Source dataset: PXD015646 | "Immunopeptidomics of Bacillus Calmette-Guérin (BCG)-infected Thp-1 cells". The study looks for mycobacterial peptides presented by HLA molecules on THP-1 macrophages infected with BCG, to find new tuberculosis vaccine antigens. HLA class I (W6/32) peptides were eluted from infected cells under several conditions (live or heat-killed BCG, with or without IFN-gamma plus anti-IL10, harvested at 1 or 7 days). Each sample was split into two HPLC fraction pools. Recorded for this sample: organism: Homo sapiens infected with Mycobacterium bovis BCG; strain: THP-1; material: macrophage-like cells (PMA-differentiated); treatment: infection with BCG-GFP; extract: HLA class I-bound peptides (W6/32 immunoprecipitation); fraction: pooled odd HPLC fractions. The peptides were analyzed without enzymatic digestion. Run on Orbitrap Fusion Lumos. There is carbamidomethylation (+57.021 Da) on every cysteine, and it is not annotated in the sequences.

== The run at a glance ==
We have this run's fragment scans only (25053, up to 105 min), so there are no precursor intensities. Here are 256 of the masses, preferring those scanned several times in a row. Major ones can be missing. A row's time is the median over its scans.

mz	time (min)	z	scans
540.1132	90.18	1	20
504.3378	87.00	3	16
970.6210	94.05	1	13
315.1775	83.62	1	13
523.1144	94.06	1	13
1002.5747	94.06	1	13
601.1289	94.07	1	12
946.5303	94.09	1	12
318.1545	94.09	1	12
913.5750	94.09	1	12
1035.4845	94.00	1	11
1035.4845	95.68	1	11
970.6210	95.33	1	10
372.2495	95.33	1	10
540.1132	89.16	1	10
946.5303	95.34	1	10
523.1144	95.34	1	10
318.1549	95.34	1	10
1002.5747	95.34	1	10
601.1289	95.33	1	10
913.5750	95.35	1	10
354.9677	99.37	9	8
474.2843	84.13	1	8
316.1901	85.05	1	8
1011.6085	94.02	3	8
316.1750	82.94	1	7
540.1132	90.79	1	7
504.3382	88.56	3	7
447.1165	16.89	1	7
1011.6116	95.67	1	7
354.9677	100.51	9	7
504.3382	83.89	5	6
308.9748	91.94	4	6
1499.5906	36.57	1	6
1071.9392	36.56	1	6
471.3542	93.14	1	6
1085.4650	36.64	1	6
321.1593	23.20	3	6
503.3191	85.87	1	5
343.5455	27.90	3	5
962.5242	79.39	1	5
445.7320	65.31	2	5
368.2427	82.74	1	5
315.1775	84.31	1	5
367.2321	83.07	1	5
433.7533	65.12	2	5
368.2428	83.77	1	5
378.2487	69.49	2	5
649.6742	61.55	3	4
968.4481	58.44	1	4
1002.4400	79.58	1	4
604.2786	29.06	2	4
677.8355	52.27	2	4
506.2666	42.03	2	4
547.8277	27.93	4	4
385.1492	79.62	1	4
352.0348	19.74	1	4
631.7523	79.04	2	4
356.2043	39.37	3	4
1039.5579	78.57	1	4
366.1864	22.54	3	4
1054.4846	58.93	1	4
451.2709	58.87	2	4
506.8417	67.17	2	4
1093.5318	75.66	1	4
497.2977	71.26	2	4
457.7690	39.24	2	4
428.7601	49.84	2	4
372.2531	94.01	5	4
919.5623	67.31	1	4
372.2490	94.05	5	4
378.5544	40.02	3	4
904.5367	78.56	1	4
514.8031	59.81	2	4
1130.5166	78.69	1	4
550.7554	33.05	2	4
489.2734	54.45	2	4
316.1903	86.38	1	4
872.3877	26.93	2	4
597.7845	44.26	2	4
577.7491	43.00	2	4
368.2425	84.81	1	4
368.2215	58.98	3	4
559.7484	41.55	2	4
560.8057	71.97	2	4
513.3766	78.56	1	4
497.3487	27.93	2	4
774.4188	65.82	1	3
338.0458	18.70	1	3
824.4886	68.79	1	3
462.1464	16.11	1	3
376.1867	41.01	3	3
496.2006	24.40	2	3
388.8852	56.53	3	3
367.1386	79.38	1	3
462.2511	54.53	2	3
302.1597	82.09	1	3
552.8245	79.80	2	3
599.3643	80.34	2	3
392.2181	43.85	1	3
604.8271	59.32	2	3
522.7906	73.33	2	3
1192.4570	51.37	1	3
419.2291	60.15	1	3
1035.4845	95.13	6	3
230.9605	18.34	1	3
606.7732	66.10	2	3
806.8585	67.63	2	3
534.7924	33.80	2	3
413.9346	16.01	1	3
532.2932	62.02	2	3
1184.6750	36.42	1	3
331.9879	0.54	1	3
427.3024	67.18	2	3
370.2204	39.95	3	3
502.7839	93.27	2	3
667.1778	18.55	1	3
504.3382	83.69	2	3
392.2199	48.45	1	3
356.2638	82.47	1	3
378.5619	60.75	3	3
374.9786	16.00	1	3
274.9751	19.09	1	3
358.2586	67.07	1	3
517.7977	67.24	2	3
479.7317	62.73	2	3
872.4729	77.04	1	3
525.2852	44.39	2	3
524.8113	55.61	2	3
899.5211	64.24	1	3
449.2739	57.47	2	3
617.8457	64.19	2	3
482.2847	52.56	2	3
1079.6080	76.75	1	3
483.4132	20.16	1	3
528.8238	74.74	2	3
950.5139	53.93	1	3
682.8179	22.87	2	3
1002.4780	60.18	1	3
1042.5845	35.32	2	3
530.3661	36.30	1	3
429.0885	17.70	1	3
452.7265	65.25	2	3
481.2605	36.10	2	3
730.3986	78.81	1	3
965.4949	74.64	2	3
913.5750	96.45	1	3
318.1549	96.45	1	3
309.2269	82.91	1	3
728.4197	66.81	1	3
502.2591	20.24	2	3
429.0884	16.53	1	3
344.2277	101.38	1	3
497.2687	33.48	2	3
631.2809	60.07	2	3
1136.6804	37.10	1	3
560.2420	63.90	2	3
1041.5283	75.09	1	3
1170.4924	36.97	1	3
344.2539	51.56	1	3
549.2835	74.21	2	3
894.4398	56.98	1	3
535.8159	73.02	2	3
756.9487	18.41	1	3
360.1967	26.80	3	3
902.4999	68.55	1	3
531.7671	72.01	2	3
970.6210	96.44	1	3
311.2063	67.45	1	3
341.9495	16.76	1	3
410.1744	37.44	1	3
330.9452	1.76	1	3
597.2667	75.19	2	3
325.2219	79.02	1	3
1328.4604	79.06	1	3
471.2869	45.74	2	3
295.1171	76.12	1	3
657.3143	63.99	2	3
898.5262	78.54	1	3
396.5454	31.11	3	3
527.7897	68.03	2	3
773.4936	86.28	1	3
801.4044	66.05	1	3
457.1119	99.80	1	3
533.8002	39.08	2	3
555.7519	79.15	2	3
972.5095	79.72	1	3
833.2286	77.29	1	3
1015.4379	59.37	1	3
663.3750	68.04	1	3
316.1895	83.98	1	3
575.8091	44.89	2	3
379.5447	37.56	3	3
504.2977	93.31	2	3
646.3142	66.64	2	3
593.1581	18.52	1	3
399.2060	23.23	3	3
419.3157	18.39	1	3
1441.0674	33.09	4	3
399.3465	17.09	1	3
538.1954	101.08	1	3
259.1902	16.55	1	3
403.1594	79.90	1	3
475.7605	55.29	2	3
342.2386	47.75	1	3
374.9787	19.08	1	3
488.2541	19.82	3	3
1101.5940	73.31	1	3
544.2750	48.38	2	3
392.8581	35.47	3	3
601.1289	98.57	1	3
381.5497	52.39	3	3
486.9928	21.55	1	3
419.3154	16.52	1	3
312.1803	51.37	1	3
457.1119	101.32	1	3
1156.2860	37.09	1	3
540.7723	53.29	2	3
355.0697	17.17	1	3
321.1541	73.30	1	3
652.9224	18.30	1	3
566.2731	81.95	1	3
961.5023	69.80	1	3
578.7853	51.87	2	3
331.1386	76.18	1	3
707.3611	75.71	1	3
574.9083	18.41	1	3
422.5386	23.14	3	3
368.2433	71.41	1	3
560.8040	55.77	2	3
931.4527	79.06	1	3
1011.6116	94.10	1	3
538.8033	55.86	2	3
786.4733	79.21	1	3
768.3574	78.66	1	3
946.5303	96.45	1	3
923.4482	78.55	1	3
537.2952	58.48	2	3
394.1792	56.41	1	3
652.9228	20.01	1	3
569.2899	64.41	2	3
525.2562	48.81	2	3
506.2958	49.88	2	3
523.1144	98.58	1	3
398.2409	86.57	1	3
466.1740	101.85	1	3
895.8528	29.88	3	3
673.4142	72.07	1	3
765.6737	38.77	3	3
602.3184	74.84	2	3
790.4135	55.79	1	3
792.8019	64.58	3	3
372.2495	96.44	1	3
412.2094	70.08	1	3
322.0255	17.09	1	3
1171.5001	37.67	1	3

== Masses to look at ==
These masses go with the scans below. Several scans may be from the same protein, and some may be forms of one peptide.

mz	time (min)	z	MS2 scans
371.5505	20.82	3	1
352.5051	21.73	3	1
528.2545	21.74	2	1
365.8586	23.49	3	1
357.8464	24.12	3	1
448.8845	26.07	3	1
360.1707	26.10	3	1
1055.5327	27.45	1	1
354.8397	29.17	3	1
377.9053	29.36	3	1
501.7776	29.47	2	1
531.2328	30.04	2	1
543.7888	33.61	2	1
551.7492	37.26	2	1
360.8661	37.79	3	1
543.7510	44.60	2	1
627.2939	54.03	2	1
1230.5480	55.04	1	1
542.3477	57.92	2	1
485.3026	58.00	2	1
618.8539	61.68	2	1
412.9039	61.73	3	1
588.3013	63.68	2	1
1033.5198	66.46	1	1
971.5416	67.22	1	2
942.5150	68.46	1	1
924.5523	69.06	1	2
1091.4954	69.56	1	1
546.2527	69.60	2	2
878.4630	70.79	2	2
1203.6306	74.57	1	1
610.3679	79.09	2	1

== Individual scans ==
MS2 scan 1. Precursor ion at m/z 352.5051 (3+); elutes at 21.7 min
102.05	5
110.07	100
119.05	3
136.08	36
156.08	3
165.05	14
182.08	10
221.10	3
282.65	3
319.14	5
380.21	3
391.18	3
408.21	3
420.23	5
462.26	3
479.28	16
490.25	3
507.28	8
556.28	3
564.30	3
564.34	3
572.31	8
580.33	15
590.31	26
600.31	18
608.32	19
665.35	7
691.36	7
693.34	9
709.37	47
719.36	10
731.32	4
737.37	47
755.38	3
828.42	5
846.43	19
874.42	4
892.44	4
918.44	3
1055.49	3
Peak annotations: {"y1": 182.08, "y2": 319.14, "y8": 918.44, "b4": 408.21, "b5": 507.28, "b6": 608.32, "b7": 737.37, "b8": 874.42, "b4-NH3": 391.18, "b5-NH3": 490.25, "b6-H2O": 590.31, "b7-H2O": 719.36, "a4": 380.21, "a5": 479.28, "a6": 580.33, "a7": 709.37, "a8": 846.43, "precursor": 1055.49, "immonium E": 102.05, "immonium H": 110.07, "immonium Y": 136.08}
Leading candidate: HGRGVTEHY
Assignment confidence: 0.99
Source protein: Serine palmitoyltransferase 1 (SPTLC1, O15269, Homo sapiens)

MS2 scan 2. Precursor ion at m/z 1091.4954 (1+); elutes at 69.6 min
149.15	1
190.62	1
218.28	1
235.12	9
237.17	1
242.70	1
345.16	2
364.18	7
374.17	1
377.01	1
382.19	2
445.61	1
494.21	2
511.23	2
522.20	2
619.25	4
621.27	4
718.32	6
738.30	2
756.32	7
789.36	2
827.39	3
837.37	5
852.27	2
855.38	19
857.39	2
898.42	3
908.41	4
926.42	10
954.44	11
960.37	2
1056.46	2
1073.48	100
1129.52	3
Peak annotations: {"y7": 857.39, "y8": 954.44, "b2": 235.12, "b3": 382.19, "b4": 511.23, "b6": 756.32, "b7": 855.38, "b8": 926.42, "b6-H2O": 738.30, "b7-H2O": 837.37, "b8-H2O": 908.41, "a7": 827.39, "a8": 898.42, "precursor-H2O": 1073.48, "internal NMV": 345.16, "internal PFE": 374.17, "internal FENM": 522.20, "internal PFENM": 619.25, "internal PFENMV": 718.32}
Leading candidate: HPFENMVAF
Assignment confidence: 0.99
Source protein: Jouberin (AHI1, Q8N157, Homo sapiens)

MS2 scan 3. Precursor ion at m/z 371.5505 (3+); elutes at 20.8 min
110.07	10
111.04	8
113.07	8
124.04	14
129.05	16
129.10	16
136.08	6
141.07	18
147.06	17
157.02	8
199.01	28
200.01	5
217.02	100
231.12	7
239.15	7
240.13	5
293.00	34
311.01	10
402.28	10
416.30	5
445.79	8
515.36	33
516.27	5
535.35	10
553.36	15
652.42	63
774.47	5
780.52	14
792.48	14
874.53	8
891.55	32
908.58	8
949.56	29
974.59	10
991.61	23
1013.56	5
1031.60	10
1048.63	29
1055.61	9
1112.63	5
Peak annotations: {"y3": 402.28, "y4": 515.36, "y5": 652.42, "y6": 780.52, "y7": 908.58, "y8": 1055.61, "y7-NH3": 891.55, "y8-CH4SO": 991.61, "b2-CH4SO": 141.07, "precursor": 1112.63, "internal KHLR": 535.35, "immonium H": 110.07}
Leading candidate: GM(+15.99)QKHLRKV
Assignment confidence: 0.99
Source protein: Zinc finger protein Rlf (RLF, Q13129, Homo sapiens)

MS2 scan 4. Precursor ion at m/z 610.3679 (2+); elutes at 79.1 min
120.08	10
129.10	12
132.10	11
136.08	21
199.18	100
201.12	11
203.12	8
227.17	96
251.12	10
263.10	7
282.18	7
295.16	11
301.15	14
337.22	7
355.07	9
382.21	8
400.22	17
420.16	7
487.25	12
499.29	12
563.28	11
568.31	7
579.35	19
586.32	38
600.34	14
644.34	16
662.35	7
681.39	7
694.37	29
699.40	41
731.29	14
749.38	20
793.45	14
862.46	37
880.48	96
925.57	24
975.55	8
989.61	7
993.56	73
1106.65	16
Peak annotations: {"y1": 132.10, "y2": 295.16, "y5": 579.35, "y6": 694.37, "y7": 793.45, "y8": 880.48, "y9": 993.56, "y10": 1106.65, "b2": 227.17, "b9": 925.57, "y8-H2O": 862.46, "y9-H2O": 975.55, "a2": 199.18, "internal IS": 201.12, "internal DGK": 301.15, "internal VDGK": 400.22, "immonium Y": 136.08}
Leading candidate: ILISVDGKVYL
Assignment confidence: 0.99
Source protein: STE20-related kinase adapter protein alpha (STRADA, Q7RTN6, Homo sapiens)

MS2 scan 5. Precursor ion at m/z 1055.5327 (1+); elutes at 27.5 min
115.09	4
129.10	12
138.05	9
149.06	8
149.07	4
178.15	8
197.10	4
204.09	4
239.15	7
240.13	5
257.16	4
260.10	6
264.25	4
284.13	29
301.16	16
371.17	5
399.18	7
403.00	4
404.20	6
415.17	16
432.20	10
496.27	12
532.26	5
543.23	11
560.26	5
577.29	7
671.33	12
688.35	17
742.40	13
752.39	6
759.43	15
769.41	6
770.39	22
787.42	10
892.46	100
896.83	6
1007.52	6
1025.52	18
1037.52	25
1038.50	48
Peak annotations: {"y4": 496.27, "b3": 301.16, "b4": 432.20, "b5": 560.26, "b6": 688.35, "b7": 787.42, "b4-NH3": 415.17, "b5-NH3": 543.23, "b6-NH3": 671.33, "b7-H2O": 769.41, "b7-NH3": 770.39, "a4": 404.20, "a5": 532.26, "a7": 759.43, "precursor-H2O": 1037.52, "precursor-NH3": 1038.50, "internal QK": 257.16, "internal MQ": 260.10}
Leading candidate: SGRMQKVSY
Assignment confidence: 0.99
Source protein: Signal peptide peptidase-like 3 (SPPL3, Q8TCT6, Homo sapiens)

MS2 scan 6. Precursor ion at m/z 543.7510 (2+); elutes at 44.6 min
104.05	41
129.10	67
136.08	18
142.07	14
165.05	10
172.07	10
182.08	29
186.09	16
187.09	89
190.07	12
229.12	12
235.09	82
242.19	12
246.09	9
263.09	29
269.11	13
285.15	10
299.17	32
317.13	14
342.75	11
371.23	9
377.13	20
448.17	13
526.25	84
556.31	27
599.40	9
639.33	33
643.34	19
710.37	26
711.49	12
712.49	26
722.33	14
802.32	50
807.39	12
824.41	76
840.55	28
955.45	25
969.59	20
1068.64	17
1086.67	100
Peak annotations: {"y1": 182.08, "y2": 269.11, "y4": 526.25, "y5": 639.33, "y6": 710.37, "y7": 824.41, "y8": 955.45, "b2": 263.09, "b3": 377.13, "b4": 448.17, "y7-NH3": 807.39, "a2": 235.09, "internal NA": 186.09, "internal IK": 242.19, "internal MN": 246.09, "internal NAI": 299.17, "internal MNA": 317.13, "internal IKE": 371.23, "immonium M": 104.05, "immonium Y": 136.08}
Leading candidate: MMNAIKESY
Assignment confidence: 0.99
Source protein: Polycomb protein EED (EED, O75530, Homo sapiens)

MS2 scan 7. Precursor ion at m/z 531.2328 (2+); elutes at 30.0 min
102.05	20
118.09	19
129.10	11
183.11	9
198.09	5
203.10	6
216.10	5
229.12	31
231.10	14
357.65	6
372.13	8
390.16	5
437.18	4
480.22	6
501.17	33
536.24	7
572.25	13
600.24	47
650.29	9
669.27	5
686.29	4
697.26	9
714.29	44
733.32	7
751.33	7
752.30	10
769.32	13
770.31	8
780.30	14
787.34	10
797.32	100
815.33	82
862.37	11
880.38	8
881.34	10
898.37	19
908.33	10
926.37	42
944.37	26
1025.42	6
Peak annotations: {"y1": 118.09, "b3": 372.13, "b4": 501.17, "b5": 600.24, "b6": 714.29, "b6++": 357.65, "b7": 815.33, "b8": 944.37, "y2-H2O": 229.12, "b4-CH4SO": 437.18, "b5-CH4SO": 536.24, "b6-CH4SO": 650.29, "b6-NH3": 697.26, "b7-CH4SO": 751.33, "b7-H2O": 797.32, "b8-CH4SO": 880.38, "b8-H2O": 926.37, "a5": 572.25, "a6": 686.29, "a7": 787.34, "internal NT-H2O": 198.09, "internal TE-CO": 203.10, "internal NT": 216.10, "internal TE": 231.10, "internal HEVN": 480.22, "immonium E": 102.05}
Leading candidate: SM(+15.99)HEVNTEV
Assignment confidence: 0.99
Source protein: Sodium/calcium exchanger 1 (SLC8A1, P32418, Homo sapiens)

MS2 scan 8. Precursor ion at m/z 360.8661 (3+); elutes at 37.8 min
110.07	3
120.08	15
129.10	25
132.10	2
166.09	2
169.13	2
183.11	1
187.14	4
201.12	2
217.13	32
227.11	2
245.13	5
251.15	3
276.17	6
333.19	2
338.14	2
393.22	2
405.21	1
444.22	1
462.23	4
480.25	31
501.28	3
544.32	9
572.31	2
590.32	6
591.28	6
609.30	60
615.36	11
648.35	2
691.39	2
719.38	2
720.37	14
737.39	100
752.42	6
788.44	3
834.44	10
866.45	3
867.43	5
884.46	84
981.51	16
Peak annotations: {"y1": 166.09, "y3": 393.22, "y4": 480.25, "y5": 609.30, "y6": 737.39, "y7": 884.46, "y8": 981.51, "y5-H2O": 591.28, "y6-H2O": 719.38, "y6-NH3": 720.37, "y7-H2O": 866.45, "y7-NH3": 867.43, "a2": 169.13, "internal PF-CO": 217.13, "internal PF": 245.13, "internal FK": 276.17, "internal FKE": 405.21, "internal ESRA": 444.22, "internal KESR": 501.28, "immonium F": 120.08}
Leading candidate: VPFKESRAF
Assignment confidence: 0.99
Source protein: Maestro heat-like repeat-containing protein family member 1 (MROH1, Q8NDA8, Homo sapiens)

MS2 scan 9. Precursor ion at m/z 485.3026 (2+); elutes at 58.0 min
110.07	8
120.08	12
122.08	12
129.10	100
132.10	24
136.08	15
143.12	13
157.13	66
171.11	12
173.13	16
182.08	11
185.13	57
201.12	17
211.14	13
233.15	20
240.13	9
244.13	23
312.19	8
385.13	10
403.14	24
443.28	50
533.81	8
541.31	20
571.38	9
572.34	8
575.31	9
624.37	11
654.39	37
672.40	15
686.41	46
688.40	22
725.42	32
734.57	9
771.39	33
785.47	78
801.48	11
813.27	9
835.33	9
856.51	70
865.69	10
Peak annotations: {"y1": 132.10, "y2": 233.15, "y4": 443.28, "y5": 571.38, "y6": 686.41, "y7": 785.47, "y8": 856.51, "b2": 185.13, "b6": 624.37, "a2": 157.13, "internal AV-CO": 143.12, "internal AV": 171.11, "internal PI": 211.14, "internal DK": 244.13, "internal PIT": 312.19}
Leading candidate: IAVDKPITL
Assignment confidence: 0.99
Source protein: Hemicentin-1 (HMCN1, Q96RW7, Homo sapiens)

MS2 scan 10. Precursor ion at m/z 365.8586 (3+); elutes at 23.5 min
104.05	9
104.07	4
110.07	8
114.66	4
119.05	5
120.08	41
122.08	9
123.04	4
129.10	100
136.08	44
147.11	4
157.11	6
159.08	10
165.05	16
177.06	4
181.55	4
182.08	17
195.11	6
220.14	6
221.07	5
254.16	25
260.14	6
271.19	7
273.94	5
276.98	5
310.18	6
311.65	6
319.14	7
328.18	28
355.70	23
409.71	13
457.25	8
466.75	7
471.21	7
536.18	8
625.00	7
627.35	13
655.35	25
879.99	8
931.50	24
Peak annotations: {"y1": 182.08, "y2": 310.18, "b2": 254.16, "b4++": 220.14, "b6": 655.35, "b6++": 328.18, "a6": 627.35, "immonium M": 104.05, "immonium Y": 136.08}
Leading candidate: RPKGSEMKY
Assignment confidence: 0.99
Source protein: Myb-binding protein 1A (MYBBP1A, Q9BQG0, Homo sapiens)

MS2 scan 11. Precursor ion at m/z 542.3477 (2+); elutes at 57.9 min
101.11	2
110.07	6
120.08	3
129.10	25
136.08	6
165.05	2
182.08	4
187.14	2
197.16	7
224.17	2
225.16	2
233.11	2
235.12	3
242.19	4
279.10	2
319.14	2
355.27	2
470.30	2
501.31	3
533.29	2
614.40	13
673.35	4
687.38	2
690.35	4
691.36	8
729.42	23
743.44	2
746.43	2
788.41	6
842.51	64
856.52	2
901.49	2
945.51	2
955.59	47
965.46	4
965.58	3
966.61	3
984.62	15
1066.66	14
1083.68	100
Peak annotations: {"y4": 501.31, "y5": 614.40, "y6": 729.42, "y7": 842.51, "y8": 955.59, "b2": 242.19, "b3": 355.27, "b4": 470.30, "b8": 966.61, "b2-H2O": 224.17, "b2-NH3": 225.16, "a1": 101.11, "precursor": 1083.68}
Leading candidate: KLLDLQVRV
Assignment confidence: 0.99
Source protein: Nesprin-3 (SYNE3, Q6ZMZ3, Homo sapiens)

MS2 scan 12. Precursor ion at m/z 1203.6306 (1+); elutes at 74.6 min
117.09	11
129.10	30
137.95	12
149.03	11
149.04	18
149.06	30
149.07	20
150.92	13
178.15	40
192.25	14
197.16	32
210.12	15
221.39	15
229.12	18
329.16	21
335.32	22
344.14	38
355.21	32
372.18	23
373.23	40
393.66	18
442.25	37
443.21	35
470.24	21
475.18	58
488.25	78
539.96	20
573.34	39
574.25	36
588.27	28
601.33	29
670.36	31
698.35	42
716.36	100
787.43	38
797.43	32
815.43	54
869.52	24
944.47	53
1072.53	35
Peak annotations: {"b3": 373.23, "b4": 488.25, "b5": 601.33, "b6": 716.36, "b7": 815.43, "b8": 944.47, "b9": 1072.53, "b6-H2O": 698.35, "b7-H2O": 797.43, "a5": 573.34, "a7": 787.43, "internal DLD": 344.14, "internal DLDV": 443.21, "internal MDLD": 475.18}
Leading candidate: KLMDLDVEQL
Assignment confidence: 0.99
Source protein: Proliferating cell nuclear antigen (PCNA, P12004, Homo sapiens)

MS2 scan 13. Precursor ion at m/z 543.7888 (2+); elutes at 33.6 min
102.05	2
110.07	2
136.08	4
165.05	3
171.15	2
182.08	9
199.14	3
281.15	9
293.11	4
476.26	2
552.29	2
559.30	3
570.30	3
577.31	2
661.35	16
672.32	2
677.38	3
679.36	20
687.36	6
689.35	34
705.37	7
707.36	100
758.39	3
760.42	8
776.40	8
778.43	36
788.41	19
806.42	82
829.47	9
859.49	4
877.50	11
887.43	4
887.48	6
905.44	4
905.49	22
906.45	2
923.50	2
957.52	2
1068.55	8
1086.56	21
Peak annotations: {"y1": 182.08, "y2": 281.15, "y7": 829.47, "y8": 957.52, "b5": 570.30, "b6": 707.36, "b7": 806.42, "b8": 905.49, "b5-H2O": 552.29, "b6-H2O": 689.35, "b7-H2O": 788.41, "b8-H2O": 887.48, "a1": 102.05, "a6": 679.36, "a7": 778.43, "a8": 877.50, "precursor": 1086.56, "internal VV-CO": 171.15, "internal VV": 199.14, "immonium H": 110.07, "immonium Y": 136.08}
Leading candidate: EQGRVHVVY
Assignment confidence: 0.99
Source protein: A disintegrin and metalloproteinase with thrombospondin motifs 2 (ADAMTS2, O95450, Homo sapiens)

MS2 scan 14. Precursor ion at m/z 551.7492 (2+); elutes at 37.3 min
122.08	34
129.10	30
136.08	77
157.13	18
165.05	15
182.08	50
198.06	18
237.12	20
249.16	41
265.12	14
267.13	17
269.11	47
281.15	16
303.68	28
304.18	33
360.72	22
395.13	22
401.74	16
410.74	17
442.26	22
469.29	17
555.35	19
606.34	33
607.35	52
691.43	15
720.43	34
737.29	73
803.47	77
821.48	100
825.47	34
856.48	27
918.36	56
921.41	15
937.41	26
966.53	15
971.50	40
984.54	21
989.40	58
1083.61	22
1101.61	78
Peak annotations: {"y1": 182.08, "y2": 269.11, "b8": 921.41, "immonium Y": 136.08}
Leading candidate: M(+15.99)MNAIKESY
Assignment confidence: 0.45
Next best: MM(+15.99)NAIKESY, 0.20; KAEM(+15.99)GGPFSY, 0.05
Source protein: Polycomb protein EED (EED, O75530, Homo sapiens), if the peptide is right

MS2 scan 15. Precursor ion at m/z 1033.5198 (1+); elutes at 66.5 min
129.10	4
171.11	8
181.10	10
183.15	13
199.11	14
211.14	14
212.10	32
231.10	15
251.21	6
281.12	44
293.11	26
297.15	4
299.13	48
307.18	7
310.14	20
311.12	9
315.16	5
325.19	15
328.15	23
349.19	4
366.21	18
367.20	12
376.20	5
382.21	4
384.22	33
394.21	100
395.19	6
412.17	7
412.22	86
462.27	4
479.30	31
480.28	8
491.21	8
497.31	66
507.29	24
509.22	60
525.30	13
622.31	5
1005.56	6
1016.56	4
Peak annotations: {"y2": 311.12, "y3": 412.17, "y4": 509.22, "y5": 622.31, "b2": 211.14, "b3": 325.19, "b4": 412.22, "b5": 525.30, "y2-H2O": 293.11, "y4-H2O": 491.21, "b4-H2O": 394.21, "b4-NH3": 395.19, "b5-H2O": 507.29, "a2": 183.15, "a4": 384.22, "a5": 497.31, "internal PT-CO": 171.11, "internal PT-H2O": 181.10, "internal PT": 199.11, "internal PN": 212.10, "internal TE": 231.10, "internal PNS-H2O": 281.12, "internal NSL-H2O": 297.15, "internal PNS": 299.13, "internal PTE-H2O": 310.14, "internal NSL": 315.16, "internal PTE": 328.15}
Leading candidate: LPNSLPTEY
Assignment confidence: 0.99
Source protein: DNA polymerase eta (POLH, Q9Y253, Homo sapiens)

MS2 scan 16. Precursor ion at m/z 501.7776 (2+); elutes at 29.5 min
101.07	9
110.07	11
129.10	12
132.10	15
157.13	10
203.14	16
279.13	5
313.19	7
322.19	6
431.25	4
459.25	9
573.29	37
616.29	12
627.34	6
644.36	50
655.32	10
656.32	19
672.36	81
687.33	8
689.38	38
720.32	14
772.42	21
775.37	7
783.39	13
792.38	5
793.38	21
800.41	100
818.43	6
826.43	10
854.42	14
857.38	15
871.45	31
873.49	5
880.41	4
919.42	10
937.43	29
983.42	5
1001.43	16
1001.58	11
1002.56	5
Peak annotations: {"y1": 132.10, "y2": 203.14, "y7": 818.43, "b3": 322.19, "b4": 459.25, "b5": 573.29, "b6": 672.36, "b7": 800.41, "b8": 871.45, "y3-H2O": 313.19, "b7-NH3": 783.39, "b8-NH3": 854.42, "a2": 157.13, "a4": 431.25, "a6": 644.36, "a7": 772.42, "immonium Q": 101.07, "immonium H": 110.07}
Leading candidate: ALHHNVQAL
Assignment confidence: 0.99
Source protein: GTP-binding protein RAD (RRAD, P55042, Homo sapiens)

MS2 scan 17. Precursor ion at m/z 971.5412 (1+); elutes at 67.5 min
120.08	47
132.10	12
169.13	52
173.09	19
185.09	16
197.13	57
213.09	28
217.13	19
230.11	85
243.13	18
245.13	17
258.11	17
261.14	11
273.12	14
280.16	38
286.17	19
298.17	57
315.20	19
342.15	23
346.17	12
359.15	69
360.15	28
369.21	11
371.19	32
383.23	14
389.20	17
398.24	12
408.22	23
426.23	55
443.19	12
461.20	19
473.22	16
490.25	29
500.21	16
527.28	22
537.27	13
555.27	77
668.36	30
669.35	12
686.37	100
Peak annotations: {"y1": 132.10, "y2": 261.14, "y3": 389.20, "y4": 490.25, "y6": 686.37, "b2": 173.09, "b3": 286.17, "b4": 383.23, "y2-H2O": 243.13, "y3-H2O": 371.19, "y4-NH3": 473.22, "y6-H2O": 668.36, "y6-NH3": 669.35, "internal PVT-H2O": 280.16, "internal PVT": 298.17, "internal TQE": 359.15, "internal PVTQ": 426.23, "internal PVTQE": 555.27}
Leading candidate: TAIPVTQEL
Assignment confidence: 0.99
Source protein: Inositol 1,4,5-trisphosphate-gated calcium channel ITPR2 (ITPR2, Q14571, Homo sapiens)

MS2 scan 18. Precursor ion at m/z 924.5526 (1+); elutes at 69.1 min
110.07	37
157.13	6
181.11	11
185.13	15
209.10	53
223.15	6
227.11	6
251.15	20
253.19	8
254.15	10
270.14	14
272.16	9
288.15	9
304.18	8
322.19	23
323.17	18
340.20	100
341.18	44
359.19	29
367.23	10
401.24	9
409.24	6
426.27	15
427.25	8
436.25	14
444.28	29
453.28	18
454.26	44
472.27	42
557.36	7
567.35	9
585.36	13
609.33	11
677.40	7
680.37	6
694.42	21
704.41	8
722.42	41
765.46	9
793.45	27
Peak annotations: {"y3": 340.20, "y4": 453.28, "b2": 185.13, "b3": 272.16, "b4": 359.19, "b5": 472.27, "b6": 585.36, "b7": 722.42, "b8": 793.45, "y3-H2O": 322.19, "b4-H2O": 341.18, "b5-H2O": 454.26, "b6-H2O": 567.35, "b7-H2O": 704.41, "a2": 157.13, "a5": 444.28, "a6": 557.36, "a7": 694.42, "a8": 765.46, "internal HA-CO": 181.11, "internal HA": 209.10, "internal IH-CO": 223.15, "internal IH": 251.15, "internal LSS-H2O": 270.14, "internal LSS": 288.15, "internal LSSL": 401.24, "immonium H": 110.07}
Leading candidate: ALSSLIHAL
Assignment confidence: 0.99
Source protein: X-ray repair cross-complementing protein 5 (XRCC5, P13010, Homo sapiens)

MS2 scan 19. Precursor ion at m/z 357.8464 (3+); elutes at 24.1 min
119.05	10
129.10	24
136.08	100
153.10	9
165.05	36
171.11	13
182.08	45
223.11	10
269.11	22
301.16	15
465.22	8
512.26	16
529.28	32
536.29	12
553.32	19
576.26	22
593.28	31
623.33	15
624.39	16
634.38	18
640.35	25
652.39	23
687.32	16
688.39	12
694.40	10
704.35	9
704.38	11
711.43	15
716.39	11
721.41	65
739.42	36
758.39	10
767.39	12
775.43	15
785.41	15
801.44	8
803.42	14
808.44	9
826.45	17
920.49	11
Against scan 5, this peptide measures about 15.99 Da heavier. The peaks in common include scan 5's b3. Moved by the same mass: that scan's b5 to 576.26, b6 to 704.35, b7 to 803.42.
Peak annotations: {"y1": 182.08, "y2": 269.11, "b3": 301.16, "b5": 576.26, "b6": 704.35, "b7": 803.42, "y8-CH4SO": 920.49, "b5-CH4SO": 512.26, "b6-CH4SO": 640.35, "b6-NH3": 687.32, "b7-CH4SO": 739.42, "b7-H2O": 785.41, "b8-CH4SO": 826.45, "a7": 775.43, "immonium Y": 136.08}
Leading candidate: SGRM(+15.99)QKVSY
Assignment confidence: 0.99
Source protein: Signal peptide peptidase-like 3 (SPPL3, Q8TCT6, Homo sapiens)

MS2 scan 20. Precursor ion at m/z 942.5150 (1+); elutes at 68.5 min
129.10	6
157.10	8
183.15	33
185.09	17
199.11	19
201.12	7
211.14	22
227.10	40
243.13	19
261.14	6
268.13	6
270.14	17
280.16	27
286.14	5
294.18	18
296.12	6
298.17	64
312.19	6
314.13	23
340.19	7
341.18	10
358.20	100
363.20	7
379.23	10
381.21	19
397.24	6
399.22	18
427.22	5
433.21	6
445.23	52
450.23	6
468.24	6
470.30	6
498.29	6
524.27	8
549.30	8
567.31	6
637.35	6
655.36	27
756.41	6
Peak annotations: {"y3": 358.20, "y4": 445.23, "b2": 199.11, "b3": 298.17, "b4": 399.22, "b5": 498.29, "y2-H2O": 211.14, "y3-H2O": 340.19, "y4-H2O": 427.22, "b4-H2O": 381.21, "b6-H2O": 567.31, "a5": 470.30, "internal VT": 201.12, "internal EP": 227.10, "internal SEP-H2O": 296.12, "internal SEP": 314.13, "internal PVTV": 397.24}
Leading candidate: TPVTVSEPL
Assignment confidence: 0.65
Next best: TPVTVSPEL, 0.30
The peaks leave doubt about the order of one residue pair.
Source protein: DNA repair protein RAD52 homolog (RAD52, P43351, Homo sapiens), if the peptide is right

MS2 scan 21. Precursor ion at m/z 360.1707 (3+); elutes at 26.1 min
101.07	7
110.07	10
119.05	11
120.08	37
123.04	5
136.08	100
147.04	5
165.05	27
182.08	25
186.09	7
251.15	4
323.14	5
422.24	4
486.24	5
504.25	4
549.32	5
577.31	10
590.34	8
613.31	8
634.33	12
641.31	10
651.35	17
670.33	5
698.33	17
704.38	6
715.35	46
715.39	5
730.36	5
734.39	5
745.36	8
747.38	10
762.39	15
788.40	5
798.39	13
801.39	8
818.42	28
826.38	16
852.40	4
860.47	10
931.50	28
Peak annotations: {"y1": 182.08, "b4": 504.25, "b5": 641.31, "b6": 698.33, "b7": 826.38, "b4-H2O": 486.24, "b5-CH4SO": 577.31, "b6-CH4SO": 634.33, "b7-CH4SO": 762.39, "a5": 613.31, "a6": 670.33, "a7": 798.39, "internal HGQ": 323.14, "immonium Q": 101.07, "immonium H": 110.07, "immonium Y": 136.08}
Leading candidate: M(+15.99)DKIHGQAY
Assignment confidence: 0.99
Source protein: Zinc finger MYM-type protein 1 (ZMYM1, Q5SVZ6, Homo sapiens)

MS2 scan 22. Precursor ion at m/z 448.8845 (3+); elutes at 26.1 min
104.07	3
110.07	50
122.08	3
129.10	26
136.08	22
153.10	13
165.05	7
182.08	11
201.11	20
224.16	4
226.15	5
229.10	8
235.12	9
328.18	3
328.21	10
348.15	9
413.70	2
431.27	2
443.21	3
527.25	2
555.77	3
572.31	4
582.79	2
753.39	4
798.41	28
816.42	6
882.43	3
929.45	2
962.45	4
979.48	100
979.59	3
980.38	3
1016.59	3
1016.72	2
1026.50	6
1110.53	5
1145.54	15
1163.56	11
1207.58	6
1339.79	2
Peak annotations: {"y1": 182.08, "y6": 753.39, "y7": 882.43, "y8": 979.48, "y9": 1110.53, "y9++": 555.77, "y10": 1207.58, "b2": 235.12, "b10": 1163.56, "y8-NH3": 962.45, "b3-H2O": 348.15, "b10-H2O": 1145.54, "precursor-NH3+++": 443.21, "internal PM-CO": 201.11, "internal PM": 229.10, "immonium H": 110.07, "immonium Y": 136.08}
Leading candidate: HPMPEERASKY
Assignment confidence: 0.99
Source protein: Homeobox expressed in ES cells 1 (HESX1, Q9UBX0, Homo sapiens)

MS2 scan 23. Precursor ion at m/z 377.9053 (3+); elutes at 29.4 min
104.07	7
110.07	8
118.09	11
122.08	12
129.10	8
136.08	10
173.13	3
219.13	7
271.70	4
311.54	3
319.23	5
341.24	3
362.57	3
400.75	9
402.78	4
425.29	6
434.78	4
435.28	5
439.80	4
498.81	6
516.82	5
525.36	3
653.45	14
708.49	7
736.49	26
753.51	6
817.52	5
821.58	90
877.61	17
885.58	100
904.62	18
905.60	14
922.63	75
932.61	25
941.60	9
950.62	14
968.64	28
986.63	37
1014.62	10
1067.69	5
Peak annotations: {"y1": 118.09, "y2": 219.13, "b4": 525.36, "b5": 653.45, "b6++": 400.75, "b8": 1014.62, "b6-CH4SO": 736.49, "b8-CH4SO": 950.62, "b8-H2O++": 498.81, "a8": 986.63}
Leading candidate: RLVRKM(+15.99)ITV
Assignment confidence: 0.90
Source protein: Rapamycin-insensitive companion of mTOR (RICTOR, Q6R327, Homo sapiens)

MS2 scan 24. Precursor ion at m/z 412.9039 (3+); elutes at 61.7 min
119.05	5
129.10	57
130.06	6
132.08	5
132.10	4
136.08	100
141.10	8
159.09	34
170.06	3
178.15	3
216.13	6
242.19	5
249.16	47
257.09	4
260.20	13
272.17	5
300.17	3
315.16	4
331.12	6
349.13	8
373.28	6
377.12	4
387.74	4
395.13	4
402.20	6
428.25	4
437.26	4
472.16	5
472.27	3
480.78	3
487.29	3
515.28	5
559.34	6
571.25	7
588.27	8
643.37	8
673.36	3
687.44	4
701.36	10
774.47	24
Peak annotations: {"y1": 132.10, "y2": 260.20, "y3": 373.28, "y5": 559.34, "y6": 687.44, "y7": 774.47, "y7++": 387.74, "y8++": 480.78, "y2-H2O": 242.19, "y8-NH3++": 472.27, "a2": 249.16, "internal SK": 216.13, "internal IW-CO": 272.17, "internal IW": 300.17, "internal KAD": 315.16, "internal SKAD": 402.20, "internal KADL": 428.25, "immonium Y": 136.08, "immonium W": 159.09}
Leading candidate: YIWSKADLKL
Assignment confidence: 0.99
Source protein: S-adenosylmethionine-dependent nucleotide dehydratase RSAD2 (RSAD2, Q8WXG1, Homo sapiens)

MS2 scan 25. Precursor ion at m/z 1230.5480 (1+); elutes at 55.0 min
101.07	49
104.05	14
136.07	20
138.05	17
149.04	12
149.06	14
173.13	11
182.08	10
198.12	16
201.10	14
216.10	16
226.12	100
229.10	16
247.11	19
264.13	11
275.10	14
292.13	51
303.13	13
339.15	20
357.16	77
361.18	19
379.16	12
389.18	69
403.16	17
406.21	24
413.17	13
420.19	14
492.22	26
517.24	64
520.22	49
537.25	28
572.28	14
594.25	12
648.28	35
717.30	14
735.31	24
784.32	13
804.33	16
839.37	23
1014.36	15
Peak annotations: {"y1": 182.08, "b2": 229.10, "b3": 357.16, "b4": 520.22, "b5": 648.28, "b6": 735.31, "b6-H2O": 717.30, "b7-H2O": 804.33, "a2": 201.10, "a4": 492.22, "internal QSS": 303.13, "internal YQS": 379.16, "internal PQY": 389.18, "internal QYQ": 420.19, "internal PQYQ": 517.24, "immonium Q": 101.07, "immonium M": 104.05, "immonium Y": 136.07}
Leading candidate: MPQYQSSQVY
Assignment confidence: 0.99
Source protein: Fibronectin type-III domain-containing protein 3A (FNDC3A, Q9Y2H6, Homo sapiens)

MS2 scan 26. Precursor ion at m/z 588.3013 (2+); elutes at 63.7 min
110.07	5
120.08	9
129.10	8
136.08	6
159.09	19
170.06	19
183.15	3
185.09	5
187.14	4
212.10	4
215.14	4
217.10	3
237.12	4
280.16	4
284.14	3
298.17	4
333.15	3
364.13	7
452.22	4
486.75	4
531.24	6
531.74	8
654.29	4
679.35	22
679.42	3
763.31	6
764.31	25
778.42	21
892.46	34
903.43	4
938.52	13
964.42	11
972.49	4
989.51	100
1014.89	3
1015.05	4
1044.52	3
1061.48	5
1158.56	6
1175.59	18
Peak annotations: {"y3": 452.22, "y5": 679.35, "y6": 778.42, "y7": 892.46, "y8": 989.51, "b2": 284.14, "y8-NH3": 972.49, "y8-NH3++": 486.75, "precursor": 1175.59, "internal PN": 212.10, "immonium Y": 136.08, "immonium W": 159.09}
Leading candidate: WPNVNLRNY
Assignment confidence: 0.99
Source protein: Rapamycin-insensitive companion of mTOR (RICTOR, Q6R327, Homo sapiens)

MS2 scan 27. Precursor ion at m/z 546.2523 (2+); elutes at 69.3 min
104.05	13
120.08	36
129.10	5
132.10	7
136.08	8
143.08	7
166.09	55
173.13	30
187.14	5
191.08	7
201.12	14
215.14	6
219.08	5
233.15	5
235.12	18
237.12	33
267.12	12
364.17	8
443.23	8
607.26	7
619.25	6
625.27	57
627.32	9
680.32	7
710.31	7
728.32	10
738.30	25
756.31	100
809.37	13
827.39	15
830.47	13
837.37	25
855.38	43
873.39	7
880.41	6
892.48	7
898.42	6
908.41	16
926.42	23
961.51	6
Same neutral mass as scan 2, in a different charge state and at about the same time. The peaks in common include scan 2's b2, b6, b7 and b8.
Peak annotations: {"y1": 166.09, "y2": 237.12, "b2": 235.12, "b5": 625.27, "b6": 756.31, "b7": 855.38, "b8": 926.42, "b3-H2O": 364.17, "b5-H2O": 607.26, "b6-H2O": 738.30, "b7-H2O": 837.37, "b8-H2O": 908.41, "a6": 728.32, "a7": 827.39, "a8": 898.42, "internal PFENM": 619.25, "immonium M": 104.05, "immonium F": 120.08}
Leading candidate: HPFENMVAF
Assignment confidence: 0.99
Source protein: Jouberin (AHI1, Q8N157, Homo sapiens)

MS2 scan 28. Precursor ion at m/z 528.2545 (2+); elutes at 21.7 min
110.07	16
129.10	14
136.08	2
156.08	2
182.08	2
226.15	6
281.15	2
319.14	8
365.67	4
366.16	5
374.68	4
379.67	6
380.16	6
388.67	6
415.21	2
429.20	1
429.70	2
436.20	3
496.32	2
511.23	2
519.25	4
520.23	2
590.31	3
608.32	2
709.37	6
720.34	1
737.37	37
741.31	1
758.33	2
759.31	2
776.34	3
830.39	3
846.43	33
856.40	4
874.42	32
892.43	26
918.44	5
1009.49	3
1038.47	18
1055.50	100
Same neutral mass as scan 1, in a different charge state and at about the same time. Recurring here: scan 1's b6, b7, b8, y1, y2 and y8.
Peak annotations: {"y1": 182.08, "y2": 319.14, "y8": 918.44, "b6": 608.32, "b7": 737.37, "b8": 874.42, "b6-H2O": 590.31, "b7-NH3": 720.34, "b8-NH3++": 429.20, "a7": 709.37, "a8": 846.43, "precursor-H2O++": 519.25, "precursor": 1055.50, "immonium H": 110.07, "immonium Y": 136.08}
Leading candidate: HGRGVTEHY
Assignment confidence: 0.99
Source protein: Serine palmitoyltransferase 1 (SPTLC1, O15269, Homo sapiens)

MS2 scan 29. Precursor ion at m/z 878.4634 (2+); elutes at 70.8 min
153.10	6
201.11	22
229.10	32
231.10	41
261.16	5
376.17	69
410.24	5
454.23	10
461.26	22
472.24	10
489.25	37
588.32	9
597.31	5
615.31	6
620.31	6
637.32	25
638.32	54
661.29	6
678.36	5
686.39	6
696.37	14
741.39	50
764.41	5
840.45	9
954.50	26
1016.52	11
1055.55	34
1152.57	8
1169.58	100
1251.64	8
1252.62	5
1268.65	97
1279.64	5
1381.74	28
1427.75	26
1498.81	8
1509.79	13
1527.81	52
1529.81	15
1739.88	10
Peak annotations: {"y14": 1527.81, "y14++": 764.41, "b2": 229.10, "b3": 376.17, "b4": 489.25, "b5": 588.32, "b9": 1016.52, "b13": 1427.75, "b14-NH3": 1509.79, "a2": 201.11, "a4": 461.26}
Leading candidate: PMFIVNTNVPRASVPD-(-0.98)
Assignment confidence: 0.90
Source protein: Macrophage migration inhibitory factor (MIF, P14174, Homo sapiens)

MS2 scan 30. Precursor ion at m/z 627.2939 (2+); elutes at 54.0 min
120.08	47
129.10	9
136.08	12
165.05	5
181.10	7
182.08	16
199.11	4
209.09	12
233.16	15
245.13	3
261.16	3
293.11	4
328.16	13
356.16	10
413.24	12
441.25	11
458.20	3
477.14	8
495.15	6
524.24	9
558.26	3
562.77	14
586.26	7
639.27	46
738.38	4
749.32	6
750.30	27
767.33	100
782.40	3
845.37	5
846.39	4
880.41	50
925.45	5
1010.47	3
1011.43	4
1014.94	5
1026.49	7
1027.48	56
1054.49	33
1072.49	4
Peak annotations: {"y1": 182.08, "y4": 524.24, "y5": 639.27, "y6": 767.33, "y7": 880.41, "y8": 1027.48, "y9++": 562.77, "y2-H2O": 293.11, "y6-H2O": 749.32, "y6-NH3": 750.30, "b2-H2O": 209.09, "b3-H2O": 356.16, "b8-H2O": 925.45, "b9-H2O": 1054.49, "a2": 199.11, "internal FL-CO": 233.16, "internal PF": 245.13, "internal FL": 261.16, "internal DRGE": 458.20, "immonium F": 120.08, "immonium Y": 136.08}
Leading candidate: EPFLQDRGEY
Assignment confidence: 0.99
Source protein: S-adenosylmethionine-dependent nucleotide dehydratase RSAD2 (RSAD2, Q8WXG1, Homo sapiens)

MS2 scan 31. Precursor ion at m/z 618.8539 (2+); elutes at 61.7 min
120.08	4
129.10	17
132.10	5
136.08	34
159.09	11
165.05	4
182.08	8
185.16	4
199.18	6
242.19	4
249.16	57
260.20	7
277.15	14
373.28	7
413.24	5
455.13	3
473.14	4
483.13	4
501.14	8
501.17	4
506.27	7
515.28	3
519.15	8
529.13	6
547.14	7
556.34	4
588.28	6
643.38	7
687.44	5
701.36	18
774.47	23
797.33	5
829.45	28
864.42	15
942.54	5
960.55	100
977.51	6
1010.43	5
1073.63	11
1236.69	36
Same neutral mass as scan 24, at another charge and at about the same time. The peaks in common include scan 24's y1, y2, y3, y6 and y7.
Peak annotations: {"y1": 132.10, "y2": 260.20, "y3": 373.28, "y6": 687.44, "y7": 774.47, "y8": 960.55, "y9": 1073.63, "b2": 277.15, "b7": 864.42, "b8": 977.51, "y2-H2O": 242.19, "y8-H2O": 942.54, "a2": 249.16, "precursor": 1236.69, "immonium Y": 136.08, "immonium W": 159.09}
Leading candidate: YIWSKADLKL
Assignment confidence: 0.99
Source protein: S-adenosylmethionine-dependent nucleotide dehydratase RSAD2 (RSAD2, Q8WXG1, Homo sapiens)

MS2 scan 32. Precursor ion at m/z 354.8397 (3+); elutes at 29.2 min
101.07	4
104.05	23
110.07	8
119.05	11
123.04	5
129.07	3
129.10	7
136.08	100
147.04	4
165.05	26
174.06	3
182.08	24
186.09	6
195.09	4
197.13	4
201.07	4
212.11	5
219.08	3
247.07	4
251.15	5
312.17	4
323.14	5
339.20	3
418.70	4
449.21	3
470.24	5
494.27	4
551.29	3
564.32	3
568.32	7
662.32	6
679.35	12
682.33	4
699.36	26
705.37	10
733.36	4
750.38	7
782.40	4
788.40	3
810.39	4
Compared with scan 21, this peptide measures about 15.99 Da lighter. Recurring here: scan 21's y1. Moved by the same mass: scan 21's b6 to 682.33, b7 to 810.39.
Peak annotations: {"y1": 182.08, "b2": 247.07, "b6": 682.33, "b7": 810.39, "b4-H2O": 470.24, "a2": 219.08, "a7": 782.40, "internal GQ": 186.09, "internal HG": 195.09, "internal IH": 251.15, "internal HGQ": 323.14, "internal DKIH": 494.27, "immonium Q": 101.07, "immonium M": 104.05, "immonium H": 110.07, "immonium Y": 136.08}
Leading candidate: MDKIHGQAY
Assignment confidence: 0.99
Source protein: Zinc finger MYM-type protein 1 (ZMYM1, Q5SVZ6, Homo sapiens)

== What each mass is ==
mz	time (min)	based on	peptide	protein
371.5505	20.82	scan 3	GM(+15.99)QKHLRKV	RLF
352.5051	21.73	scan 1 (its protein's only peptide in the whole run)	HGRGVTEHY	SPTLC1 (rests on one peptide)
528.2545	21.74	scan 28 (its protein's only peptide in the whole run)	HGRGVTEHY	SPTLC1 (rests on one peptide)
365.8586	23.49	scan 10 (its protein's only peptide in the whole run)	RPKGSEMKY	MYBBP1A (rests on one peptide)
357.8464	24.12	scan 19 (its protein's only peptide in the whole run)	SGRM(+15.99)QKVSY	SPPL3 (rests on one peptide)
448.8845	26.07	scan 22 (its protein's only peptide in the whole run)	HPMPEERASKY	HESX1 (rests on one peptide)
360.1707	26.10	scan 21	M(+15.99)DKIHGQAY	ZMYM1
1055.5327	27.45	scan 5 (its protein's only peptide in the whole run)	SGRMQKVSY	SPPL3 (rests on one peptide)
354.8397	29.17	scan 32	MDKIHGQAY	ZMYM1
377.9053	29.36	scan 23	RLVRKM(+15.99)ITV	RICTOR
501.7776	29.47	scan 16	ALHHNVQAL	RRAD
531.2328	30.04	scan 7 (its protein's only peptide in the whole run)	SM(+15.99)HEVNTEV	SLC8A1 (rests on one peptide)
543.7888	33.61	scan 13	EQGRVHVVY	ADAMTS2
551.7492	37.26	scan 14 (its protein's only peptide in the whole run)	M(+15.99)MNAIKESY (only a guess)	EED, if the peptide is right (rests on one peptide)
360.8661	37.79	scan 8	VPFKESRAF	MROH1
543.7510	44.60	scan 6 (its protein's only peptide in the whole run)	MMNAIKESY	EED (rests on one peptide)
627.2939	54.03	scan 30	EPFLQDRGEY	RSAD2
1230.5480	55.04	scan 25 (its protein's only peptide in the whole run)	MPQYQSSQVY	FNDC3A (rests on one peptide)
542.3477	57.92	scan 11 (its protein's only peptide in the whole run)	KLLDLQVRV	SYNE3 (rests on one peptide)
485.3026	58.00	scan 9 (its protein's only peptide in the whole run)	IAVDKPITL	HMCN1 (rests on one peptide)
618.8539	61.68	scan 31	YIWSKADLKL	RSAD2
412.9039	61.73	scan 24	YIWSKADLKL	RSAD2
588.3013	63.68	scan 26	WPNVNLRNY	RICTOR
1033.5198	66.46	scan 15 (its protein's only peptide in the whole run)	LPNSLPTEY	POLH (rests on one peptide)
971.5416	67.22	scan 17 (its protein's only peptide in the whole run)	TAIPVTQEL	ITPR2 (rests on one peptide)
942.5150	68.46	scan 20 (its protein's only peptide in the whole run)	TPVTVSEPL (uncertain)	RAD52, if the peptide is right (rests on one peptide)
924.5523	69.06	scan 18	ALSSLIHAL	XRCC5
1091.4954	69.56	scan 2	HPFENMVAF	AHI1
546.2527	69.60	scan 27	HPFENMVAF	AHI1
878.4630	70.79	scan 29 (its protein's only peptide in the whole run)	PMFIVNTNVPRASVPD-(-0.98)	MIF (rests on one peptide)
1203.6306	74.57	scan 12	KLMDLDVEQL	PCNA
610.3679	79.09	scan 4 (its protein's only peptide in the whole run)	ILISVDGKVYL	STRADA (rests on one peptide)

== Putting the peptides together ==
- Scans 23 and 26: 2 peptides of Rapamycin-insensitive companion of mTOR (RICTOR, Q6R327, Homo sapiens). These scans cover residues 148-156 and 557-565 of its 1708 residues.
- Scans 24, 30 and 31: 2 peptides of S-adenosylmethionine-dependent nucleotide dehydratase RSAD2 (RSAD2, Q8WXG1, Homo sapiens). These scans cover residues 126-135 and 350-359 of its 361 residues.